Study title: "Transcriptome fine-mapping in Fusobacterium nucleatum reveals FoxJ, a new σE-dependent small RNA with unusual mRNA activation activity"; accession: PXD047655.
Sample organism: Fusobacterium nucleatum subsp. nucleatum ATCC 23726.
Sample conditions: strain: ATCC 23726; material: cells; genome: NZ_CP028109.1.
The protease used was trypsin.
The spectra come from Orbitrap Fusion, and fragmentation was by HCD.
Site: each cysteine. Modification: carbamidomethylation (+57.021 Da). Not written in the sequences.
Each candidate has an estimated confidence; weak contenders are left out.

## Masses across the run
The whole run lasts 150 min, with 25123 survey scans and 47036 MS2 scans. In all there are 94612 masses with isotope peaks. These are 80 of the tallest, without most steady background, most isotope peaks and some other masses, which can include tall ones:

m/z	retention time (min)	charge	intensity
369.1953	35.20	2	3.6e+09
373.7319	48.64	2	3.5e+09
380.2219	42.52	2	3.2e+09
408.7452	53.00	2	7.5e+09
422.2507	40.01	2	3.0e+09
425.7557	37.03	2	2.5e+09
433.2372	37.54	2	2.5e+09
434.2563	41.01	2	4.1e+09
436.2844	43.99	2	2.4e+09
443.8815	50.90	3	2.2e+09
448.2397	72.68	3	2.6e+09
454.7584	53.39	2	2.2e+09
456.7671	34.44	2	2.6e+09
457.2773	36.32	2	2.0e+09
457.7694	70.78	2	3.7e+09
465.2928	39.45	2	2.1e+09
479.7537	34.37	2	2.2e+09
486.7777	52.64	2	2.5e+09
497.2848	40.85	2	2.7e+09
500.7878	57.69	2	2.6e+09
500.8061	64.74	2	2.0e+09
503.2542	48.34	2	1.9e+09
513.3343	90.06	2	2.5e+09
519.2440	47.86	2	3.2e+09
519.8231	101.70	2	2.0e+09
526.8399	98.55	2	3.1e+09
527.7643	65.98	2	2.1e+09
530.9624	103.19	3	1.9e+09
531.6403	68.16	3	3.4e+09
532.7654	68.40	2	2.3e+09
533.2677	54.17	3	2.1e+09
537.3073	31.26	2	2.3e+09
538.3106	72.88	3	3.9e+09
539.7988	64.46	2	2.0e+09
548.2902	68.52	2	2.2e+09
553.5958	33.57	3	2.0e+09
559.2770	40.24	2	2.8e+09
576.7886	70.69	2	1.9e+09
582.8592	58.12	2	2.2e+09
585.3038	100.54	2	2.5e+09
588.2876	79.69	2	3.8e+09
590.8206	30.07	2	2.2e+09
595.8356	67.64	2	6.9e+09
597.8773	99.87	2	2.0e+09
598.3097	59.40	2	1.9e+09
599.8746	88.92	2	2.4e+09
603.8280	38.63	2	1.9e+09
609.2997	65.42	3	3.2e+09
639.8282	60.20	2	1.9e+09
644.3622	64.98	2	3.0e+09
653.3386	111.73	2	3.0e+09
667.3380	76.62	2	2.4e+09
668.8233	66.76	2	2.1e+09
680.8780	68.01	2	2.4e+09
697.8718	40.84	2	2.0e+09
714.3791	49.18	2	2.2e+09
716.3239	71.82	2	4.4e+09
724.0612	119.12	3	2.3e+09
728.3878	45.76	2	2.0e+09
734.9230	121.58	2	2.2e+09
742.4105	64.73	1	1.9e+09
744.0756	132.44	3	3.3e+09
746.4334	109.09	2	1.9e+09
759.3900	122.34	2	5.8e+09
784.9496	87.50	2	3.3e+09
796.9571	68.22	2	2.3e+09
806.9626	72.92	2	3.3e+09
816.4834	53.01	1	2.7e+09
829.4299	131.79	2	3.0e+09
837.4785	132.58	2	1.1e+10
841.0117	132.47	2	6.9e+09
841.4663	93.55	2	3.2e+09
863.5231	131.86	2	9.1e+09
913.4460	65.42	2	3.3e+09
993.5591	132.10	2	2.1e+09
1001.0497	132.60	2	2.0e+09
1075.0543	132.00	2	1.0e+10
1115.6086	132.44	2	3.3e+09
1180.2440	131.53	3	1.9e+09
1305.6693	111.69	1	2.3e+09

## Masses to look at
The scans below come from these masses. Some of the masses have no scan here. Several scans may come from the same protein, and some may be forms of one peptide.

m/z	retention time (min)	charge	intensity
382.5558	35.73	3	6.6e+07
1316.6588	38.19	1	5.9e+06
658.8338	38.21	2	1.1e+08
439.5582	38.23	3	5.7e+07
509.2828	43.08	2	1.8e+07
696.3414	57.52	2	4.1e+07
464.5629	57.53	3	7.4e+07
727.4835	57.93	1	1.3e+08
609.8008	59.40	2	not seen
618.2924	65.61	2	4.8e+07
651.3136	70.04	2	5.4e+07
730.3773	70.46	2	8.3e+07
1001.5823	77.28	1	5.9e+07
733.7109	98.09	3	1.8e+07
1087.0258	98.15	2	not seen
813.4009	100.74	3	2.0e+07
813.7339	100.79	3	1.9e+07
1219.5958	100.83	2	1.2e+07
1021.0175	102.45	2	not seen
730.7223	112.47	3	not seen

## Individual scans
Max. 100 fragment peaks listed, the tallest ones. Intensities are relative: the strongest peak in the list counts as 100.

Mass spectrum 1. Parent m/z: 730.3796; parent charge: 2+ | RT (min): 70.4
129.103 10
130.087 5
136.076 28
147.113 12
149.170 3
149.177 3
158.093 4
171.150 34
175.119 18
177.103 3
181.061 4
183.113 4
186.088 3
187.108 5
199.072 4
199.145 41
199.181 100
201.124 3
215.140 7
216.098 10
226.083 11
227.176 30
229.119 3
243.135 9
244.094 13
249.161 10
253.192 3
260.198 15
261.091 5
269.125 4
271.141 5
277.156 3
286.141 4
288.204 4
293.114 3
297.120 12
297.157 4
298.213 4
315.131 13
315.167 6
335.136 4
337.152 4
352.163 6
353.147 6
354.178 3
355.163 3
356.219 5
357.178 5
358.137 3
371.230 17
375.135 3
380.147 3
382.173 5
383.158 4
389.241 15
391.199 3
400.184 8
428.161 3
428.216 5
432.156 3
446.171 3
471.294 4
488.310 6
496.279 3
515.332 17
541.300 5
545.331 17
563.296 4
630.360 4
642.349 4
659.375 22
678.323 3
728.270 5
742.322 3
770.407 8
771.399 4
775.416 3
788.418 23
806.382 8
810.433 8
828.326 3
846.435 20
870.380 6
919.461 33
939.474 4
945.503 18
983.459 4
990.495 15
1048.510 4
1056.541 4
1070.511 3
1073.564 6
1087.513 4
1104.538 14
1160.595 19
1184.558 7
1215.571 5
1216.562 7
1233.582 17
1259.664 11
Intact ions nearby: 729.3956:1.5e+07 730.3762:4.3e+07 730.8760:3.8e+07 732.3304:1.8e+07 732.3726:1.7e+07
Peak identities: y1+ (147.113), y2+ (260.198), y3+ (389.241), y4+ (488.310), y5+ (545.331), y6+ (659.375), y7+ (788.418), y8+ (919.461), y9+ (990.495), y10+ (1104.538), y11+ (1233.582), b2+ (227.176), b3+ (356.219), b5+ (541.300), y1-H2O+ (129.103), y1-NH3+ (130.087), y3-H2O+ (371.230), y6-NH3+ (642.349), y7-H2O+ (770.407), y7-NH3+ (771.399), y10-NH3+ (1087.513), y11-H2O+ (1215.571), y11-NH3+ (1216.562), a2+ (199.181), NA-CO internal (158.093), NA internal (186.088), VE-CO internal (201.124), IE-CO internal (215.140), EN-CO internal (216.098), EN-H2O internal (226.083), VE internal (229.119), IE internal (243.135), EN internal (244.094), ME internal (261.091), NGV internal (271.141), GVE internal (286.141), ENA-H2O internal (297.120), ENA internal (315.131), IEN internal (357.178), MEN internal (375.135), ENGV internal (400.184), IENA internal (428.216), MENG internal (432.156), ENAM internal (446.171)
Peptide candidates:
1) LIENAMENGVELK 0.99
From: FAD dependent oxidoreductase (glpO, D5RC44)

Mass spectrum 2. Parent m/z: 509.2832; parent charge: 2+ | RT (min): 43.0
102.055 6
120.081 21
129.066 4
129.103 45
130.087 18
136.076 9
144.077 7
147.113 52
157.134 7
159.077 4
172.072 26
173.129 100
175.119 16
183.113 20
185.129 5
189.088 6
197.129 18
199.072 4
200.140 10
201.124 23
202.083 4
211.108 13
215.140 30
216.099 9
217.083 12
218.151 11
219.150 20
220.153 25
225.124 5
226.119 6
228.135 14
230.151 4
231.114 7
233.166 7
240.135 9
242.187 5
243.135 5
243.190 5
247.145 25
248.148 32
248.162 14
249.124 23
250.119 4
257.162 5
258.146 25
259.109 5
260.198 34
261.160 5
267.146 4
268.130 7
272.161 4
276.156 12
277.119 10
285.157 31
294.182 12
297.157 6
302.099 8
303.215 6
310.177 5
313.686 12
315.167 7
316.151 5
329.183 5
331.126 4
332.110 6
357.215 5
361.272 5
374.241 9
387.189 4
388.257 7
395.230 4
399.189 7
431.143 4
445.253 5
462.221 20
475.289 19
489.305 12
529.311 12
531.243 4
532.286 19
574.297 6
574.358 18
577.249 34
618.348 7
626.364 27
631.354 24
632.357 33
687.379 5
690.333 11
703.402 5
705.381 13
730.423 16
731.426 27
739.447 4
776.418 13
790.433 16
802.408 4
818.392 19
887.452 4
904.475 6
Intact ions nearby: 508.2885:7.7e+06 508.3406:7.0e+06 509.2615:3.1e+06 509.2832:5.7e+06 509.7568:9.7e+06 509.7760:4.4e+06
Peak identities: y1+ (147.113), y2+ (260.198), y3+ (374.241), y4+ (475.289), y5+ (574.358), y6+ (703.402), y7+ (790.433), y8+ (904.475), b2+ (228.135), b3+ (315.167), y1-H2O+ (129.103), y1-NH3+ (130.087), y2-H2O+ (242.187), y3-NH3+ (357.215), y8-NH3+ (887.452), b2-NH3+ (211.108), b3-H2O+ (297.157), a2+ (200.140), Imm-E (102.055)
Peptide candidates:
1) LNSEVTNIK 0.99
From: FAD dependent oxidoreductase (glpO, D5RC44)
Probably co-isolated: ELASETGLAK, 2+, precursor 509.77. Ions: y2+ (218.151), b2+ (243.135), y4+ (388.257), y5+ (489.305), y6+ (618.348), y7+ (705.381), y8+ (776.418)

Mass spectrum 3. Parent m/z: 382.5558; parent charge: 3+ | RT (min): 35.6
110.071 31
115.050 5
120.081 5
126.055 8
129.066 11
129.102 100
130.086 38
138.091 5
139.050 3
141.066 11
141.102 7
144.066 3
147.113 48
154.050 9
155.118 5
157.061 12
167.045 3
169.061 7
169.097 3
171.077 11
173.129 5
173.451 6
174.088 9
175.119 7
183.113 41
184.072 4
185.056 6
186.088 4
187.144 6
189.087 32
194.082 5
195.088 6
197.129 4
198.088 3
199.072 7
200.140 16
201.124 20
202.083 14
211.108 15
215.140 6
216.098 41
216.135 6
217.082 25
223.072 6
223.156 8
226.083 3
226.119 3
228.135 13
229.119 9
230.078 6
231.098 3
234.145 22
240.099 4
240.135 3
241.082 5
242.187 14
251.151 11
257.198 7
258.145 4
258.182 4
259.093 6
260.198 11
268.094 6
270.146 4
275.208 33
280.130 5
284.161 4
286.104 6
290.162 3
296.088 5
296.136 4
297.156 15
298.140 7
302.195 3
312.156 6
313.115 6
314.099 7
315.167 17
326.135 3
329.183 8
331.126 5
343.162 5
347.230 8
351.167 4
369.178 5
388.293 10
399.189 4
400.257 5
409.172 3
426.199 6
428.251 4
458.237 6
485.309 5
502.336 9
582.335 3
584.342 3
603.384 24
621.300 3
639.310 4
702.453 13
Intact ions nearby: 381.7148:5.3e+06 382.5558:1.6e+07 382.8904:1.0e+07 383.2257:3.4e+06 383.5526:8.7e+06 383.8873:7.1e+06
Against scan 2, the neutral mass is about 128.09 Da heavier. Shared peaks include scan 2's b2+, b3+ and y1+. Moved by the same mass: scan 2's y2+ to 388.293 (y3+ here), y3+ to 502.336 (y4+ here), y4+ to 603.384 (y5+ here), y5+ to 702.453 (y6+ here).
Peak identities: y1+ (147.113), y2+ (275.208), y3+ (388.293), y4+ (502.336), y5+ (603.384), y5++ (302.195), y6+ (702.453), b2+ (228.135), b3+ (315.167), y1-H2O+ (129.102), y1-NH3+ (130.086), y2-H2O+ (257.198), y2-NH3+ (258.182), y4-NH3+ (485.309), b2-NH3+ (211.108), b3-H2O+ (297.156), b3-NH3+ (298.140), b4-H2O+ (426.199), a2+ (200.140), NSE-H2O internal (313.115), TNI internal (329.183), NSE internal (331.126), VTNI internal (428.251)
Peptide candidates:
1) LNSEVTNIKK 0.99
From: FAD dependent oxidoreductase (glpO, D5RC44)

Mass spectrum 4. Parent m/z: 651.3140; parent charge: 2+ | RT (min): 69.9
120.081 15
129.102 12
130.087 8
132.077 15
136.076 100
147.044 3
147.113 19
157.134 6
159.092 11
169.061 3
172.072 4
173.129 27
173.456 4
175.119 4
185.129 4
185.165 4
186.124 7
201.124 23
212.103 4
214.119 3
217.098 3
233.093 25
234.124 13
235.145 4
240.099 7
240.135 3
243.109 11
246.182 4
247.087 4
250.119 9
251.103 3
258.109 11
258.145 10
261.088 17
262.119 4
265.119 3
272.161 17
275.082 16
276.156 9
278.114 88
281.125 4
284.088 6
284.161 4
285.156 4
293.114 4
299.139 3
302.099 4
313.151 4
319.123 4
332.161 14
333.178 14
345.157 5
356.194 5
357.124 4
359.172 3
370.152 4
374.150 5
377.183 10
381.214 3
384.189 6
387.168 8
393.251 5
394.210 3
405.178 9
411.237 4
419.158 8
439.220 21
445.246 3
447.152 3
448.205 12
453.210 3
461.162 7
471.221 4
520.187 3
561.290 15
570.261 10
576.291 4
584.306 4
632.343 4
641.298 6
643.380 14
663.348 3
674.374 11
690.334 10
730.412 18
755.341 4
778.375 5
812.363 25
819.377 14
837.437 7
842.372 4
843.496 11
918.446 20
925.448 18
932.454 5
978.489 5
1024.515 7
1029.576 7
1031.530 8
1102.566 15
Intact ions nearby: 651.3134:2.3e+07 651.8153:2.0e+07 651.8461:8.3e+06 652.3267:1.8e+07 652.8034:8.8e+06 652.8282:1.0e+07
Peak identities: y1+ (147.113), y2+ (276.156), y3+ (439.220), y4+ (570.261), y5+ (641.298), y6+ (755.341), y7+ (812.363), y8+ (925.448), y9+ (1024.515), b2+ (278.114), b3+ (377.183), y1-H2O+ (129.102), y1-NH3+ (130.087), y2-H2O+ (258.145), b2-NH3+ (261.088), b3-H2O+ (359.172), a2+ (250.119), GNA internal (243.109), LGN internal (285.156), LGNA internal (356.194), GNAM internal (374.150), Imm-Y (136.076)
Peptide candidates:
1) YNVLGNAMYEK 0.99
From: FAD dependent oxidoreductase (glpO, D5RC44)

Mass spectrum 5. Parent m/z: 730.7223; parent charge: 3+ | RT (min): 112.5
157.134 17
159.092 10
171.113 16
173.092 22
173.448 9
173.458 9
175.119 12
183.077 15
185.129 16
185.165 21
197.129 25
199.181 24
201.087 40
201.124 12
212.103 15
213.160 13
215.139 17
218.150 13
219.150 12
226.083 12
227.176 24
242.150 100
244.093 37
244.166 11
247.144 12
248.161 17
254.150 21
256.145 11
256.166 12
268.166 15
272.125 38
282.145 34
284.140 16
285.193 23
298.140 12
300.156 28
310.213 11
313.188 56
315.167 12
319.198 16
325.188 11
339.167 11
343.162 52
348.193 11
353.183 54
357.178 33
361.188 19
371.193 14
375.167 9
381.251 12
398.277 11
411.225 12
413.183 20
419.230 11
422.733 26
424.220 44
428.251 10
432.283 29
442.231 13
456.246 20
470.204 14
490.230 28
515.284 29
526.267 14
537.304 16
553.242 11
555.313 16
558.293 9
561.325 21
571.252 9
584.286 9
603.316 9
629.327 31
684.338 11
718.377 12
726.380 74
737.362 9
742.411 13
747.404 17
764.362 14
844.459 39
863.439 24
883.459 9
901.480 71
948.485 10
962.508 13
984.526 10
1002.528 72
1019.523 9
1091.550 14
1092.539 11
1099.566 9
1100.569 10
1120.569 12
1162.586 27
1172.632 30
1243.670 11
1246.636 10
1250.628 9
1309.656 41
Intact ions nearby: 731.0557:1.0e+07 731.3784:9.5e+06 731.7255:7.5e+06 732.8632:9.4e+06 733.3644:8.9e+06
Peak identities: y2+ (248.161), y3+ (319.198), y4+ (432.283), y5+ (561.325), y6+ (747.404), y7+ (844.459), y7++ (422.733), y8+ (901.480), y9+ (1002.528), y11+ (1172.632), y12+ (1243.670), b2+ (201.087), b3+ (300.156), b4+ (371.193), b5+ (442.231), b6+ (555.313), b7+ (718.377), b2-H2O+ (183.077), b3-H2O+ (282.145), b4-H2O+ (353.183), b5-H2O+ (424.220), b6-H2O+ (537.304), a2+ (173.092), AVA internal (242.150), AAL internal (256.166), AVAA internal (313.188), ALY internal (348.193), PWE internal (413.183), AALY internal (419.230), GPWE internal (470.204), PWEL internal (526.267), Imm-W (159.092)
Peptide candidates:
1) EAVAALYAGTAGITGPWELATK 0.99
From: FAD dependent oxidoreductase (glpO, D5RC44)

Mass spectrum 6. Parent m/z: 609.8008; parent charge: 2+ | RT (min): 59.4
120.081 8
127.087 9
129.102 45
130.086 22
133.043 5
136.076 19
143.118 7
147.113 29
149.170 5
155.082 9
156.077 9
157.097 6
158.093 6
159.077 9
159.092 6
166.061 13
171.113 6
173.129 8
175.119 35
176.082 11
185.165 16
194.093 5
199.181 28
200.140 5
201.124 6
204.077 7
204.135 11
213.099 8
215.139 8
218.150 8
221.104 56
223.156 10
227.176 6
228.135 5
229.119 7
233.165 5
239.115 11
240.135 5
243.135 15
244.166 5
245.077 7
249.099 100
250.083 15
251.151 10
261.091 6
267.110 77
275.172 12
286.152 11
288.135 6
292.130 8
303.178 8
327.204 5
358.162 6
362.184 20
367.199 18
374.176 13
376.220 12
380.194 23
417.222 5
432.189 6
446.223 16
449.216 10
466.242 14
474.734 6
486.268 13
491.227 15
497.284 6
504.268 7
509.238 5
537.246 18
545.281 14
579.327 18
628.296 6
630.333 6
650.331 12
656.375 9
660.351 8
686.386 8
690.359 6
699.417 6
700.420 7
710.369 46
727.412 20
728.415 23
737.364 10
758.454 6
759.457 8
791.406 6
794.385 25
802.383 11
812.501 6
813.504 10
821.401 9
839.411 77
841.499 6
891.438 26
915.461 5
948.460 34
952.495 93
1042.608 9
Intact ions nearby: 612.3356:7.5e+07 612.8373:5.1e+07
Peak identities: y1+ (175.119), y2+ (303.178), y3+ (466.242), y4+ (579.327), y5+ (710.369), y6+ (839.411), y7+ (952.495), y8++ (545.281), b2+ (267.110), b3+ (380.194), b4+ (509.238), y1-NH3+ (158.093), y2-NH3+ (286.152), y3-NH3+ (449.216), y6-H2O+ (821.401), b2-H2O+ (249.099), b3-H2O+ (362.184), b4-H2O+ (491.227), a2+ (239.115), LE-CO internal (215.139), HL-CO internal (223.156), LE internal (243.135), HL internal (251.151), EM internal (261.091), YQ internal (292.130), LEM internal (374.176), Imm-Y (136.076)
Peptide candidates:
1) EHLEMLYQR 0.99
From: FAD dependent oxidoreductase (glpO, D5RC44)
Probably co-isolated: VGIGPGSICTTR, 2+, precursor 609.32. Ions: b2+ (157.097), b4+ (327.204), y4+ (537.246), y5+ (650.331), y6+ (737.364), y7+ (794.385), y8+ (891.438), y9+ (948.460)

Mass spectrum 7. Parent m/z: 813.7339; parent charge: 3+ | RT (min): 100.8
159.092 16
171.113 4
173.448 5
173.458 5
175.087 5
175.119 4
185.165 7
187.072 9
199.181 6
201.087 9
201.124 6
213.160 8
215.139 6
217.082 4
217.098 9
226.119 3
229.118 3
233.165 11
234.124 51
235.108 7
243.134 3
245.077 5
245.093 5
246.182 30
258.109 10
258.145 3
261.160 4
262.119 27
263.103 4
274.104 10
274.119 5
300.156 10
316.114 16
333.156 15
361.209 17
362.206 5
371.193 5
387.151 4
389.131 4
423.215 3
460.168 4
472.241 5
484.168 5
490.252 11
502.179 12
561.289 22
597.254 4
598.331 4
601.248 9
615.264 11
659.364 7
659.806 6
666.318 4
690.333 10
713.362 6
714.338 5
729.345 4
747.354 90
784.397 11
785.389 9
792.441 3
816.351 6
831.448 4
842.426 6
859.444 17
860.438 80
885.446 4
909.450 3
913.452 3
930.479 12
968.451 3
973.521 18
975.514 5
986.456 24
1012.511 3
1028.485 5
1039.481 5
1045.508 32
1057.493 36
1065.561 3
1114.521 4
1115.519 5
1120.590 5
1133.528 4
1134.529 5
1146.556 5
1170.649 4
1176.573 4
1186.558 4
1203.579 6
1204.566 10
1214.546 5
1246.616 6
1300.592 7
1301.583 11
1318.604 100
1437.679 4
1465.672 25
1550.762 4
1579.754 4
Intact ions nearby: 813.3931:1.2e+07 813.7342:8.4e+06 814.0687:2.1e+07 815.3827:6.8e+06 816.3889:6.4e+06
Peak identities: y2+ (246.182), y3+ (361.209), y4+ (490.252), y5+ (561.289), y6+ (690.333), y7+ (747.354), y8+ (860.438), y9+ (973.521), y10+ (1120.590), y15+ (1579.754), b2+ (262.119), b3+ (333.156), b6+ (659.364), b8+ (859.444), b9+ (930.479), b10+ (1045.508), b11+ (1146.556), b12+ (1203.579), b13+ (1318.604), b13++ (659.806), b14+ (1465.672), y4-H2O+ (472.241), y7-H2O+ (729.345), b2-NH3+ (245.093), b9-NH3+ (913.452), b10-NH3+ (1028.485), b12-NH3+ (1186.558), b13-H2O+ (1300.592), b13-NH3+ (1301.583), a2+ (234.124), a8+ (831.448), a14+ (1437.679), GL internal (171.113), AD internal (187.072), AE internal (201.087), DT internal (217.082), FI-CO internal (233.165), DF-CO internal (235.108), ED internal (245.077), GEA internal (258.109), FI internal (261.160), DF internal (263.103), DTG internal (274.104), LGE internal (300.156), EAD internal (316.114), LGEA internal (371.193), AEAD internal (387.151), DTGD internal (389.131)
Peptide candidates:
1) NFAGLRAEADTGDFILGEAEDVK with an M+1 precursor 0.99
From: FAD dependent oxidoreductase (glpO, D5RC44)

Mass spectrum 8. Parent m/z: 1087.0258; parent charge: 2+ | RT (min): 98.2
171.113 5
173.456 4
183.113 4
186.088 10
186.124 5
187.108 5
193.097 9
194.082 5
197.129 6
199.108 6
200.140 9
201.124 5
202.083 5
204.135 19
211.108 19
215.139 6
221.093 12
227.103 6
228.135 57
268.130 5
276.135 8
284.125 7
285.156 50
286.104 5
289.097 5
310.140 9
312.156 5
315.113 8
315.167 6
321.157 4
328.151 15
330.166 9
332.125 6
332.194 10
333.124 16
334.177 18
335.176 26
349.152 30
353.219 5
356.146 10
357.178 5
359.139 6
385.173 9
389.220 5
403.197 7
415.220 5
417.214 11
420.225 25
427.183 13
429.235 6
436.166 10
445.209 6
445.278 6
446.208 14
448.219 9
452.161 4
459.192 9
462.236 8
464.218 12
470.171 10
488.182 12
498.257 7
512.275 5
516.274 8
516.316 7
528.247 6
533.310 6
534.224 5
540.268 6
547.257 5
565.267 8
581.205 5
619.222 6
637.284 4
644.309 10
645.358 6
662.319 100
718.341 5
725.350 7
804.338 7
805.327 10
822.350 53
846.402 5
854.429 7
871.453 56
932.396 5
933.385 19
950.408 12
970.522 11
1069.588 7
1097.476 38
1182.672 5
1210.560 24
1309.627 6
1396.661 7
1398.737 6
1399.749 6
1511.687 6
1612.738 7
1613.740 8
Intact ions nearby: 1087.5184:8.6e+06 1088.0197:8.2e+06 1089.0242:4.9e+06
Peak identities: y2+ (204.135), y3+ (335.176), y4+ (464.218), y5+ (565.267), y6+ (662.319), y7+ (822.350), y8+ (950.408), y9+ (1097.476), y10+ (1210.560), y11+ (1309.627), y12+ (1396.661), y13+ (1511.687), y14+ (1612.738), b2+ (228.135), b3+ (285.156), b4+ (448.219), y2-H2O+ (186.124), y2-NH3+ (187.108), y4-H2O+ (446.208), y5-H2O+ (547.257), y6-H2O+ (644.309), y7-H2O+ (804.338), y7-NH3+ (805.327), y8-H2O+ (932.396), y8-NH3+ (933.385), b2-NH3+ (211.108), b3-NH3+ (268.130), b8-H2O+ (846.402), a2+ (200.140), a4+ (420.225), PT-CO internal (171.113), QG internal (186.088), GY-CO internal (193.097), LT-H2O internal (197.129), PT internal (199.108), LT internal (215.139), GY internal (221.093), FQ internal (276.135), QC internal (289.097), PTE-H2O internal (310.140), LTD-H2O internal (312.156), PTE internal (328.151), LTD internal (330.166), GYL internal (334.177), QGY internal (349.152), CPT internal (359.139), IFQ internal (389.220), DSVI internal (415.220), FQC internal (436.166), PTEM internal (459.192), QGYL internal (462.236), CPTE internal (488.182), y14+ isotope (1613.740)
Peptide candidates:
1) VQGYLTDSVIFQCPTEMGK 0.90
From: FAD dependent oxidoreductase (glpO, D5RC44)

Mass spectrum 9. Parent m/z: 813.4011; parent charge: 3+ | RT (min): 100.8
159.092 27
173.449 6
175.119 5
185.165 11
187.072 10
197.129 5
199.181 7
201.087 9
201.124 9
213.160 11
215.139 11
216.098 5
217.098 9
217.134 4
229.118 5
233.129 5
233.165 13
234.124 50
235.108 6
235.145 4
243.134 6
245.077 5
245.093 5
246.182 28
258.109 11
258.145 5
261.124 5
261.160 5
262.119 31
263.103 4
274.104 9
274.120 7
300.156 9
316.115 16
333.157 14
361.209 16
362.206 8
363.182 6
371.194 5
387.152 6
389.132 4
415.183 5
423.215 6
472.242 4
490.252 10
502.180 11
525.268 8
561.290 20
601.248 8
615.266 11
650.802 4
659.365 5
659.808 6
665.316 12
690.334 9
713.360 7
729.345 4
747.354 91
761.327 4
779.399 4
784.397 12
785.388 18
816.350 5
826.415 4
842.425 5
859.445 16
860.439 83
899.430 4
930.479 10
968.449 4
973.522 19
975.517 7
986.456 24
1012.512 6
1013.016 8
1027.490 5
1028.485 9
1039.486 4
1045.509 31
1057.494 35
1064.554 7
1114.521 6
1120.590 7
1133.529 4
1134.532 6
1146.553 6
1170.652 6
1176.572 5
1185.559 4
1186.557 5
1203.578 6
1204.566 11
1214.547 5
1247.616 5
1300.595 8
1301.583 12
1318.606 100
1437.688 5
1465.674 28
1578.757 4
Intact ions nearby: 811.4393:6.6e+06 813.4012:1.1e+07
Peak identities: y2+ (246.182), y3+ (361.209), y4+ (490.252), y5+ (561.290), y6+ (690.334), y7+ (747.354), y8+ (860.439), y9+ (973.522), y10+ (1120.590), b2+ (262.119), b3+ (333.157), b6+ (659.365), b8+ (859.445), b9+ (930.479), b10+ (1045.509), b11+ (1146.553), b12+ (1203.578), b13+ (1318.606), b13++ (659.808), b14+ (1465.674), b15+ (1578.757), y4-H2O+ (472.242), y7-H2O+ (729.345), b2-NH3+ (245.093), b8-NH3+ (842.425), b10-H2O+ (1027.490), b10-NH3+ (1028.485), b12-H2O+ (1185.559), b12-NH3+ (1186.557), b13-H2O+ (1300.595), b13-NH3+ (1301.583), b13-H2O++ (650.802), a2+ (234.124), a14+ (1437.688), AD internal (187.072), AE internal (201.087), FI-CO internal (233.165), DF-CO internal (235.108), ED internal (245.077), GEA internal (258.109), FI internal (261.160), DF internal (263.103), DTG internal (274.104), LGE internal (300.156), EAD internal (316.115), LGEA internal (371.194), AEAD internal (387.152), DTGD internal (389.132), AEDV internal (415.183)
Peptide candidates:
1) NFAGLRAEADTGDFILGEAEDVK 0.99
From: FAD dependent oxidoreductase (glpO, D5RC44)

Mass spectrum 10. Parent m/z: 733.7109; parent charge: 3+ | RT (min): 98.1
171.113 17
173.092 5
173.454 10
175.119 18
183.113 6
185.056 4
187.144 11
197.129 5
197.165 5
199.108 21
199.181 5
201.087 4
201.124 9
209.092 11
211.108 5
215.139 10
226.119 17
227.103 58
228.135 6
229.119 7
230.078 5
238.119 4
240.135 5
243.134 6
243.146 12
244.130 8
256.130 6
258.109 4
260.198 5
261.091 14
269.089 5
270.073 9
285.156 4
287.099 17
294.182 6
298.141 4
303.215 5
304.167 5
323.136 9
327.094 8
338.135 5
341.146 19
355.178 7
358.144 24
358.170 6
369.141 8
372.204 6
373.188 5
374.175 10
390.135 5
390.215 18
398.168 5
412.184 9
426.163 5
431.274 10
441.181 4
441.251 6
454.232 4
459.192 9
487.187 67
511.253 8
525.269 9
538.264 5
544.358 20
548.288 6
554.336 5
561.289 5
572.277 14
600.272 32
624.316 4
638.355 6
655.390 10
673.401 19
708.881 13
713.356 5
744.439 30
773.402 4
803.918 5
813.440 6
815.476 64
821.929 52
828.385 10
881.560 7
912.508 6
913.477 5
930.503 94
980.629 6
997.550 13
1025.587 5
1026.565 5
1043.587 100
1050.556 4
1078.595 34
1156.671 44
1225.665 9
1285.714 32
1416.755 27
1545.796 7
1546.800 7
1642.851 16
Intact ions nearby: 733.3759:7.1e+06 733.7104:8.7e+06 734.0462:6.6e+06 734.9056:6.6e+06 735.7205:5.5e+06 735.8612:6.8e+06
Peak identities: y1+ (175.119), y2+ (303.215), y3+ (431.274), y4+ (544.358), y5+ (673.401), y6+ (744.439), y7+ (815.476), y8+ (930.503), y9+ (1043.587), y10+ (1156.671), y11+ (1285.714), y12+ (1416.755), y12++ (708.881), y13+ (1545.796), y13++ (773.402), y5-H2O+ (655.390), y8-NH3+ (913.477), y9-NH3+ (1026.565), a3+ (243.146), DAA internal (258.109), MEI internal (374.175), EME internal (390.135), y13+ isotope (1546.800)
Peptide candidates:
1) GVNNGVP(ox)EMEIIDAAEIQKR 0.85
2) GVNNGVPEM(ox)EIIDAAEIQKR 0.15
From: a variant or close relative of FAD dependent oxidoreductase (glpO, D5RC44)

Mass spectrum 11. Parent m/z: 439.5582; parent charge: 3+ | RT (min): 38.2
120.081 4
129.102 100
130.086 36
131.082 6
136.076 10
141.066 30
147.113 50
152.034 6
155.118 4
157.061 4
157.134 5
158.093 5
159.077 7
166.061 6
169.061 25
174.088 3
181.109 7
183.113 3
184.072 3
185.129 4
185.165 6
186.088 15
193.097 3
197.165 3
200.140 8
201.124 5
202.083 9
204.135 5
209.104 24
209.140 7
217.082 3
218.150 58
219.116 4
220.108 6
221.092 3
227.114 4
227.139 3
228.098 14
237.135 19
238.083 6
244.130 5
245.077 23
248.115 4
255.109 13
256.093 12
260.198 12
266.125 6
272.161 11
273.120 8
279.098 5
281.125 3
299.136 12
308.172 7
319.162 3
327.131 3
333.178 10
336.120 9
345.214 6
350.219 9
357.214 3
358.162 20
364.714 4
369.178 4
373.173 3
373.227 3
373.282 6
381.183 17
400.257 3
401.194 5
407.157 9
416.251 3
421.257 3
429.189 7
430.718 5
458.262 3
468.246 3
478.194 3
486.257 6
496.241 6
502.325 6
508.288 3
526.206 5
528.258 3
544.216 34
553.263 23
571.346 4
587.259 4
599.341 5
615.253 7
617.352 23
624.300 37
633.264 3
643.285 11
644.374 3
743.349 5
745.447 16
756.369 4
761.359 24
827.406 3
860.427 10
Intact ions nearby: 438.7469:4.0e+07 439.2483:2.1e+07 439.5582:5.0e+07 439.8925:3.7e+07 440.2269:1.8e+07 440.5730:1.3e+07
Peak identities: y1+ (147.113), y2+ (218.150), y3+ (333.178), y4+ (496.241), y5+ (553.263), y6+ (624.300), y7+ (761.359), y7++ (381.183), y8+ (860.427), y8++ (430.718), b2+ (186.088), b3+ (273.120), y1-H2O+ (129.102), y1-NH3+ (130.086), y2-H2O+ (200.140), y2-NH3+ (201.124), y7-H2O+ (743.349), b2-NH3+ (169.061), b3-H2O+ (255.109), b3-NH3+ (256.093), b4-NH3+ (327.131), a2+ (158.093), HAG internal (266.125), SAI internal (272.161), VHA internal (308.172), GYD internal (336.120), IVH internal (350.219), AGYD internal (407.157), AIVH internal (421.257), HAGY internal (429.189), Imm-Y (136.076)
Peptide candidates:
1) ANSAIVHAGYDAK 0.99
From: FAD dependent oxidoreductase (glpO, D5RC44)
Probably co-isolated: MKDELLK, 2+, precursor 438.75. Ions: y2+ (260.198), y3+ (373.282), y4+ (502.325), y5+ (617.352), y6+ (745.447)

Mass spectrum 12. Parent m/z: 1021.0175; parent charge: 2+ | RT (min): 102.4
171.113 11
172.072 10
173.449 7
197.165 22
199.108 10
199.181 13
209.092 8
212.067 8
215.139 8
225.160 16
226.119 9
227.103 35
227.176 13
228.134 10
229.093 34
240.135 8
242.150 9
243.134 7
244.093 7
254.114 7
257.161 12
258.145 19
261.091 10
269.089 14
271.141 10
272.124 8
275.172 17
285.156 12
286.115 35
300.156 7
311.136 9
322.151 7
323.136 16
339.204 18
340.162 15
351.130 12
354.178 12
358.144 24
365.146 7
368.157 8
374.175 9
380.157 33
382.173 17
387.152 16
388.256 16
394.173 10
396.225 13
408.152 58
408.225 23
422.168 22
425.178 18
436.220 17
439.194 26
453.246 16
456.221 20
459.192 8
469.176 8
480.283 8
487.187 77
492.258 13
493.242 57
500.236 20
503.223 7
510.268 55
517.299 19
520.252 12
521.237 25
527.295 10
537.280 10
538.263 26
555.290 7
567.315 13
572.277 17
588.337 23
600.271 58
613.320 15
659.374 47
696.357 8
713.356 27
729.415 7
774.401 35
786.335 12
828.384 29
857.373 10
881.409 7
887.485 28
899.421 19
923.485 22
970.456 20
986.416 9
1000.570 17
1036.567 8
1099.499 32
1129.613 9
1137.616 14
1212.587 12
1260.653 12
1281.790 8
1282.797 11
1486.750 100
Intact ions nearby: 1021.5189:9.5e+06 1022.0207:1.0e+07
Peak identities: y2+ (275.172), y3+ (388.256), y4+ (517.299), y5+ (588.337), y6+ (659.374), y7+ (774.401), y8+ (887.485), y9+ (1000.570), y10+ (1129.613), y11+ (1260.653), y13+ (1486.750), b2+ (171.113), b3+ (285.156), b5+ (456.221), b6+ (555.290), y2-NH3+ (258.145), b4-NH3+ (382.173), b5-NH3+ (439.194), b6-H2O+ (537.280), b6-NH3+ (538.263), a3+ (257.161), a6+ (527.295), AAE-H2O internal (254.114), NGV internal (271.141), AAE internal (272.124), NNG internal (286.115), IDA internal (300.156), PEM internal (358.144), MEI internal (374.175), DAAE internal (387.152), PEME internal (487.187), PEMEI internal (600.271), PEMEII internal (713.356)
Peptide candidates:
1) GLNNGVPEMEIIDAAEIQK 0.99
From: FAD dependent oxidoreductase (glpO, D5RC44)

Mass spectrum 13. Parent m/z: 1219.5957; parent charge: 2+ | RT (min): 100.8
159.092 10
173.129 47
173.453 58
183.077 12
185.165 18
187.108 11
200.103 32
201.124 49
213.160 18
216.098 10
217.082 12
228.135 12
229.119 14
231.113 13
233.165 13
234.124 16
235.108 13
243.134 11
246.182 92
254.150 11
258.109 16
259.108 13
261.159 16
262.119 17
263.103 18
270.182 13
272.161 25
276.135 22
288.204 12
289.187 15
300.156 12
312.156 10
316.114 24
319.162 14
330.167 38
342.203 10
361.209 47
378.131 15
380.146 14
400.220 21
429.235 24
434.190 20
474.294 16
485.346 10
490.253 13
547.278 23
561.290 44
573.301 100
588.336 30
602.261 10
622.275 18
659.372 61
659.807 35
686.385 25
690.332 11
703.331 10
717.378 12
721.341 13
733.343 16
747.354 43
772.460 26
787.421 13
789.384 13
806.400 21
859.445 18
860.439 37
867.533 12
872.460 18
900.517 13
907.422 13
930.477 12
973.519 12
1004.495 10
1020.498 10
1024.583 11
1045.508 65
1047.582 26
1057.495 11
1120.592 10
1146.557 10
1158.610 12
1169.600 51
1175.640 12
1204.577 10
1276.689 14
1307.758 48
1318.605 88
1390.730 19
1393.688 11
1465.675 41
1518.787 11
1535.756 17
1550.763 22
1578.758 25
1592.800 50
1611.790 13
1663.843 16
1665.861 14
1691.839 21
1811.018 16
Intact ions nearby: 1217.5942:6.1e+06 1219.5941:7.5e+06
Same neutral mass as scan 9, at another charge and at about the same time. Shared peaks include that scan's y3+, y4+, y5+, y6+, y7+, y8+, y9+ and y10+.
Peak identities: y2+ (246.182), y3+ (361.209), y4+ (490.253), y5+ (561.290), y6+ (690.332), y7+ (747.354), y8+ (860.439), y9+ (973.519), y10+ (1120.592), y13+ (1393.688), b2+ (262.119), b8+ (859.445), b9+ (930.477), b10+ (1045.508), b11+ (1146.557), b13+ (1318.605), b13++ (659.807), b14+ (1465.675), b14++ (733.343), b15+ (1578.758), b16+ (1691.839), a2+ (234.124), a15+ (1550.763), a16+ (1663.843), GEA internal (258.109), FAG internal (276.135), LGE internal (300.156), EAD internal (316.114)
Peptide candidates:
1) NFAGLRAEADTGDFILGEAEDVK 0.99
From: FAD dependent oxidoreductase (glpO, D5RC44)
Probably co-isolated: IVGFTSTDGYDFEASEAVIDGDK, 2+, precursor 1218.56. Ions: b2+ (213.160), b3+ (270.182), y3+ (319.162), y4+ (434.190), y5+ (547.278), y7+ (717.378), y10+ (1004.495)

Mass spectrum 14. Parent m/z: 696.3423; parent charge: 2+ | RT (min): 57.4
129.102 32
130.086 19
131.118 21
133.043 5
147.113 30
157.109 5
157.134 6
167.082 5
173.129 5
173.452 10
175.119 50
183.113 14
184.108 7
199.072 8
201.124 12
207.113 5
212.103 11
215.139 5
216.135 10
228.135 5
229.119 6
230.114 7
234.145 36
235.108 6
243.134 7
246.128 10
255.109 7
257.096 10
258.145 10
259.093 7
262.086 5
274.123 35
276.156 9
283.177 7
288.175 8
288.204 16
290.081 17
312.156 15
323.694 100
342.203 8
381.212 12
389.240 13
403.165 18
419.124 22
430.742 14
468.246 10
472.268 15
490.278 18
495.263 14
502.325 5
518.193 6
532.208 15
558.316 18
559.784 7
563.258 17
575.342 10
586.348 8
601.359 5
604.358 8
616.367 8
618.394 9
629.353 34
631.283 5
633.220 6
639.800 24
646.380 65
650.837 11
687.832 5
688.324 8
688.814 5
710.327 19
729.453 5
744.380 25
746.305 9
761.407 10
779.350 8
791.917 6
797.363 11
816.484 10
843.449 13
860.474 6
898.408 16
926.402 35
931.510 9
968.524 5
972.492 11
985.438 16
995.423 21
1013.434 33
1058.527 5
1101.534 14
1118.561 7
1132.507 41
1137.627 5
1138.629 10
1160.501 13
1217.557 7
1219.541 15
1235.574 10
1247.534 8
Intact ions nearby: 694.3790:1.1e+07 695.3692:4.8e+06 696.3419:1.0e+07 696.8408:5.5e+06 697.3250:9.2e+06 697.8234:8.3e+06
Peak identities: y1+ (175.119), y4+ (575.342), y5+ (646.380), y5++ (323.694), y6+ (761.407), y7+ (860.474), y7++ (430.742), y8++ (495.263), y9+ (1118.561), y9++ (559.784), y10++ (639.800), b2+ (274.123), b3+ (403.165), b4+ (532.208), b5+ (631.283), b6+ (746.305), b10+ (1217.557), y1-H2O+ (157.109), y4-NH3+ (558.316), y5-NH3+ (629.353), y6-NH3+ (744.380), y7-NH3+ (843.449), y8-NH3+ (972.492), y9-NH3+ (1101.534), a2+ (246.128), precursor-NH3++ (687.832), CEE internal (419.124), APFR internal (472.268), CEEV internal (518.193), Imm-C(cam) (133.043)
Peptide candidates:
1) LCEEVDAPFRR 0.99
From: FAD dependent oxidoreductase (glpO, D5RC44)
Probably co-isolated: RNYEFSESFSK, 2+, precursor 697.32. Ions: y1+ (147.113), y2+ (234.145), y3+ (381.212), y4+ (468.246), b4+ (563.258), b5+ (710.327), b6+ (797.363), b7+ (926.402), b8+ (1013.434), b9+ (1160.501), b10+ (1247.534)

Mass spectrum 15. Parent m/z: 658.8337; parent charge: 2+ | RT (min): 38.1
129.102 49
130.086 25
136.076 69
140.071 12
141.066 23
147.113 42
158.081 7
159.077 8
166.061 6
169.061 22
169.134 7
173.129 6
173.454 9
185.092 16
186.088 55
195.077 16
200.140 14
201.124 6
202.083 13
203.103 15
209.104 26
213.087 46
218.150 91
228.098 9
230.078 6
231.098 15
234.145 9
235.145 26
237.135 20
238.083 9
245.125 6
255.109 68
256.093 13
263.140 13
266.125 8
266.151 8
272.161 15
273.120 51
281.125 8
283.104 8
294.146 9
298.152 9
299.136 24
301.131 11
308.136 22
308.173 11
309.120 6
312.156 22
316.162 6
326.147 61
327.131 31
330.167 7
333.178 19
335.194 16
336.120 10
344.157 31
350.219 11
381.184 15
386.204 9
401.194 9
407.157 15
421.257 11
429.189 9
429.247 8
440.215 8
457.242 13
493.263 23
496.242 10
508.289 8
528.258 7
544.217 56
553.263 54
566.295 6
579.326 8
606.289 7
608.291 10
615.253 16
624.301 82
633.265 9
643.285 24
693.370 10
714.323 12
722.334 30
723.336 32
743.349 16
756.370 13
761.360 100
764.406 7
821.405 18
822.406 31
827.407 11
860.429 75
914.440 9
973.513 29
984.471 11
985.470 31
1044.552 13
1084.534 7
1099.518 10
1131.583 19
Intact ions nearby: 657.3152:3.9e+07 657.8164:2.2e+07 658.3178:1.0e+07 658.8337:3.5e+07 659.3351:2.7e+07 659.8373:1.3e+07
Same neutral mass as scan 11, at another charge and at about the same time. Recurring here: scan 11's y2+, y3+, y4+, y5+, y6+, y7+, y7++ and y8+.
Peak identities: y1+ (147.113), y2+ (218.150), y3+ (333.178), y4+ (496.242), y5+ (553.263), y6+ (624.301), y7+ (761.360), y7++ (381.184), y8+ (860.429), y9+ (973.513), y10+ (1044.552), y11+ (1131.583), y11++ (566.295), b2+ (186.088), b3+ (273.120), b4+ (344.157), b5+ (457.242), b7+ (693.370), b8+ (764.406), b11+ (1099.518), y1-H2O+ (129.102), y1-NH3+ (130.086), y2-H2O+ (200.140), y2-NH3+ (201.124), y6-H2O+ (606.289), y7-H2O+ (743.349), b2-NH3+ (169.061), b3-H2O+ (255.109), b3-NH3+ (256.093), b4-H2O+ (326.147), b4-NH3+ (327.131), b5-NH3+ (440.215), a3+ (245.125), a4+ (316.162), a5+ (429.247), SA-H2O internal (141.066), SA internal (159.077), NS internal (202.083), HA internal (209.104), VH internal (237.135), HAG internal (266.125), SAI internal (272.161), VHA internal (308.173), GYD internal (336.120), IVH internal (350.219), NSAI internal (386.204), AGYD internal (407.157), AIVH internal (421.257), HAGY internal (429.189), Imm-Y (136.076)
Peptide candidates:
1) ANSAIVHAGYDAK 0.99
From: FAD dependent oxidoreductase (glpO, D5RC44)
Probably co-isolated: ETVYVNDGTTSK, 2+, precursor 657.32. Ions: b2+ (231.098), y2+ (234.145), b3+ (330.167), y3+ (335.194), y5+ (493.263), y6+ (608.291), y7+ (722.334), y8+ (821.405), y9+ (984.471)

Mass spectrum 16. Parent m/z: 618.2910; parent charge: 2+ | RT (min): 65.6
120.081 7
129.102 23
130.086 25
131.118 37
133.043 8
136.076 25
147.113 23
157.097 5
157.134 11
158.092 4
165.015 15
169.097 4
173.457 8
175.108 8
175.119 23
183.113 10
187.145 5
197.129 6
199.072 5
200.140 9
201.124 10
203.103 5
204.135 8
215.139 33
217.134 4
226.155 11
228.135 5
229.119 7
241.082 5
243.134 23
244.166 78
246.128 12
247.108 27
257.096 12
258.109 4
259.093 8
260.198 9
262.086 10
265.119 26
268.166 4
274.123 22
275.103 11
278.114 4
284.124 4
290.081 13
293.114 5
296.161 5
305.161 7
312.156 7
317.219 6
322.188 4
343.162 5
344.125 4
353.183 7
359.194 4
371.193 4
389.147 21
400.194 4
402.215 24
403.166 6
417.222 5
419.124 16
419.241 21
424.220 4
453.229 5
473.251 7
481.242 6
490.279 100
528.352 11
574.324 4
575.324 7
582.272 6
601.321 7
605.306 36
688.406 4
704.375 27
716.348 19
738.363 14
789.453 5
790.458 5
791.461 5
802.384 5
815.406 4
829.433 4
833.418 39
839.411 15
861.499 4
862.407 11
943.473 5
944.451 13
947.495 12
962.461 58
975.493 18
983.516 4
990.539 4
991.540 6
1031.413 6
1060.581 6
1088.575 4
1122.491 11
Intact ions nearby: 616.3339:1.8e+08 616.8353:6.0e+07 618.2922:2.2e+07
Relative to scan 14, this peptide measures about 156.10 Da lighter. The peaks in common include scan 14's b2+, b3+ and y1+. Shifted by that mass: scan 14's y4+ to 419.241 (y3+ here), y5+ to 490.279 (y4+ here), y6+ to 605.306 (y5+ here), y7+ to 704.375 (y6+ here), y9+ to 962.461 (y8+ here).
Peak identities: y1+ (175.119), y2+ (322.188), y3+ (419.241), y4+ (490.279), y5+ (605.306), y6+ (704.375), y7+ (833.418), y8+ (962.461), y9+ (1122.491), b2+ (274.123), b3+ (403.166), y1-NH3+ (158.092), y2-NH3+ (305.161), y3-NH3+ (402.215), y4-NH3+ (473.251), y7-H2O+ (815.406), y8-H2O+ (944.451), a2+ (246.128), DAP internal (284.124), CEE internal (419.124), Imm-F (120.081), Imm-C(cam) (133.043)
Peptide candidates:
1) LCEEVDAPFR 0.99
From: FAD dependent oxidoreductase (glpO, D5RC44)

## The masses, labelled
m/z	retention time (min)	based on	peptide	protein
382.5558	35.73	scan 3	LNSEVTNIKK	glpO
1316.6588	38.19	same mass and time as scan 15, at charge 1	ANSAIVHAGYDAK	glpO
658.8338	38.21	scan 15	ANSAIVHAGYDAK	glpO
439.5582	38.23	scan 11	ANSAIVHAGYDAK	glpO
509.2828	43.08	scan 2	LNSEVTNIK	glpO
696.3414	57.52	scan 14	LCEEVDAPFRR	glpO
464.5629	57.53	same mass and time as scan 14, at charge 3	LCEEVDAPFRR	glpO
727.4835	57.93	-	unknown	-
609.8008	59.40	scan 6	EHLEMLYQR	glpO
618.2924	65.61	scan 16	LCEEVDAPFR	glpO
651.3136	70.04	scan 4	YNVLGNAMYEK	glpO
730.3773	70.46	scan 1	LIENAMENGVELK	glpO
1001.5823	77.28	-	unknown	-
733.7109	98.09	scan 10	GVNNGVP(ox)EMEIIDAAEIQKR (site uncertain)	a variant or close relative of glpO
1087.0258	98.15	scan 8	VQGYLTDSVIFQCPTEMGK	glpO
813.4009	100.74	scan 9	NFAGLRAEADTGDFILGEAEDVK	glpO
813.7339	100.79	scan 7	NFAGLRAEADTGDFILGEAEDVK with an M+1 precursor	glpO
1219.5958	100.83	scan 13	NFAGLRAEADTGDFILGEAEDVK	glpO
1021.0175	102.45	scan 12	GLNNGVPEMEIIDAAEIQK	glpO
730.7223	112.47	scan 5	EAVAALYAGTAGITGPWELATK	glpO

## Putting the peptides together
- Scans 1, 2, 3, 4, 5, 6, 7, 8, 9, 10, 11, 12, 13, 14, 15 and 16: 13 peptides of FAD dependent oxidoreductase (glpO, D5RC44) or of its close relatives.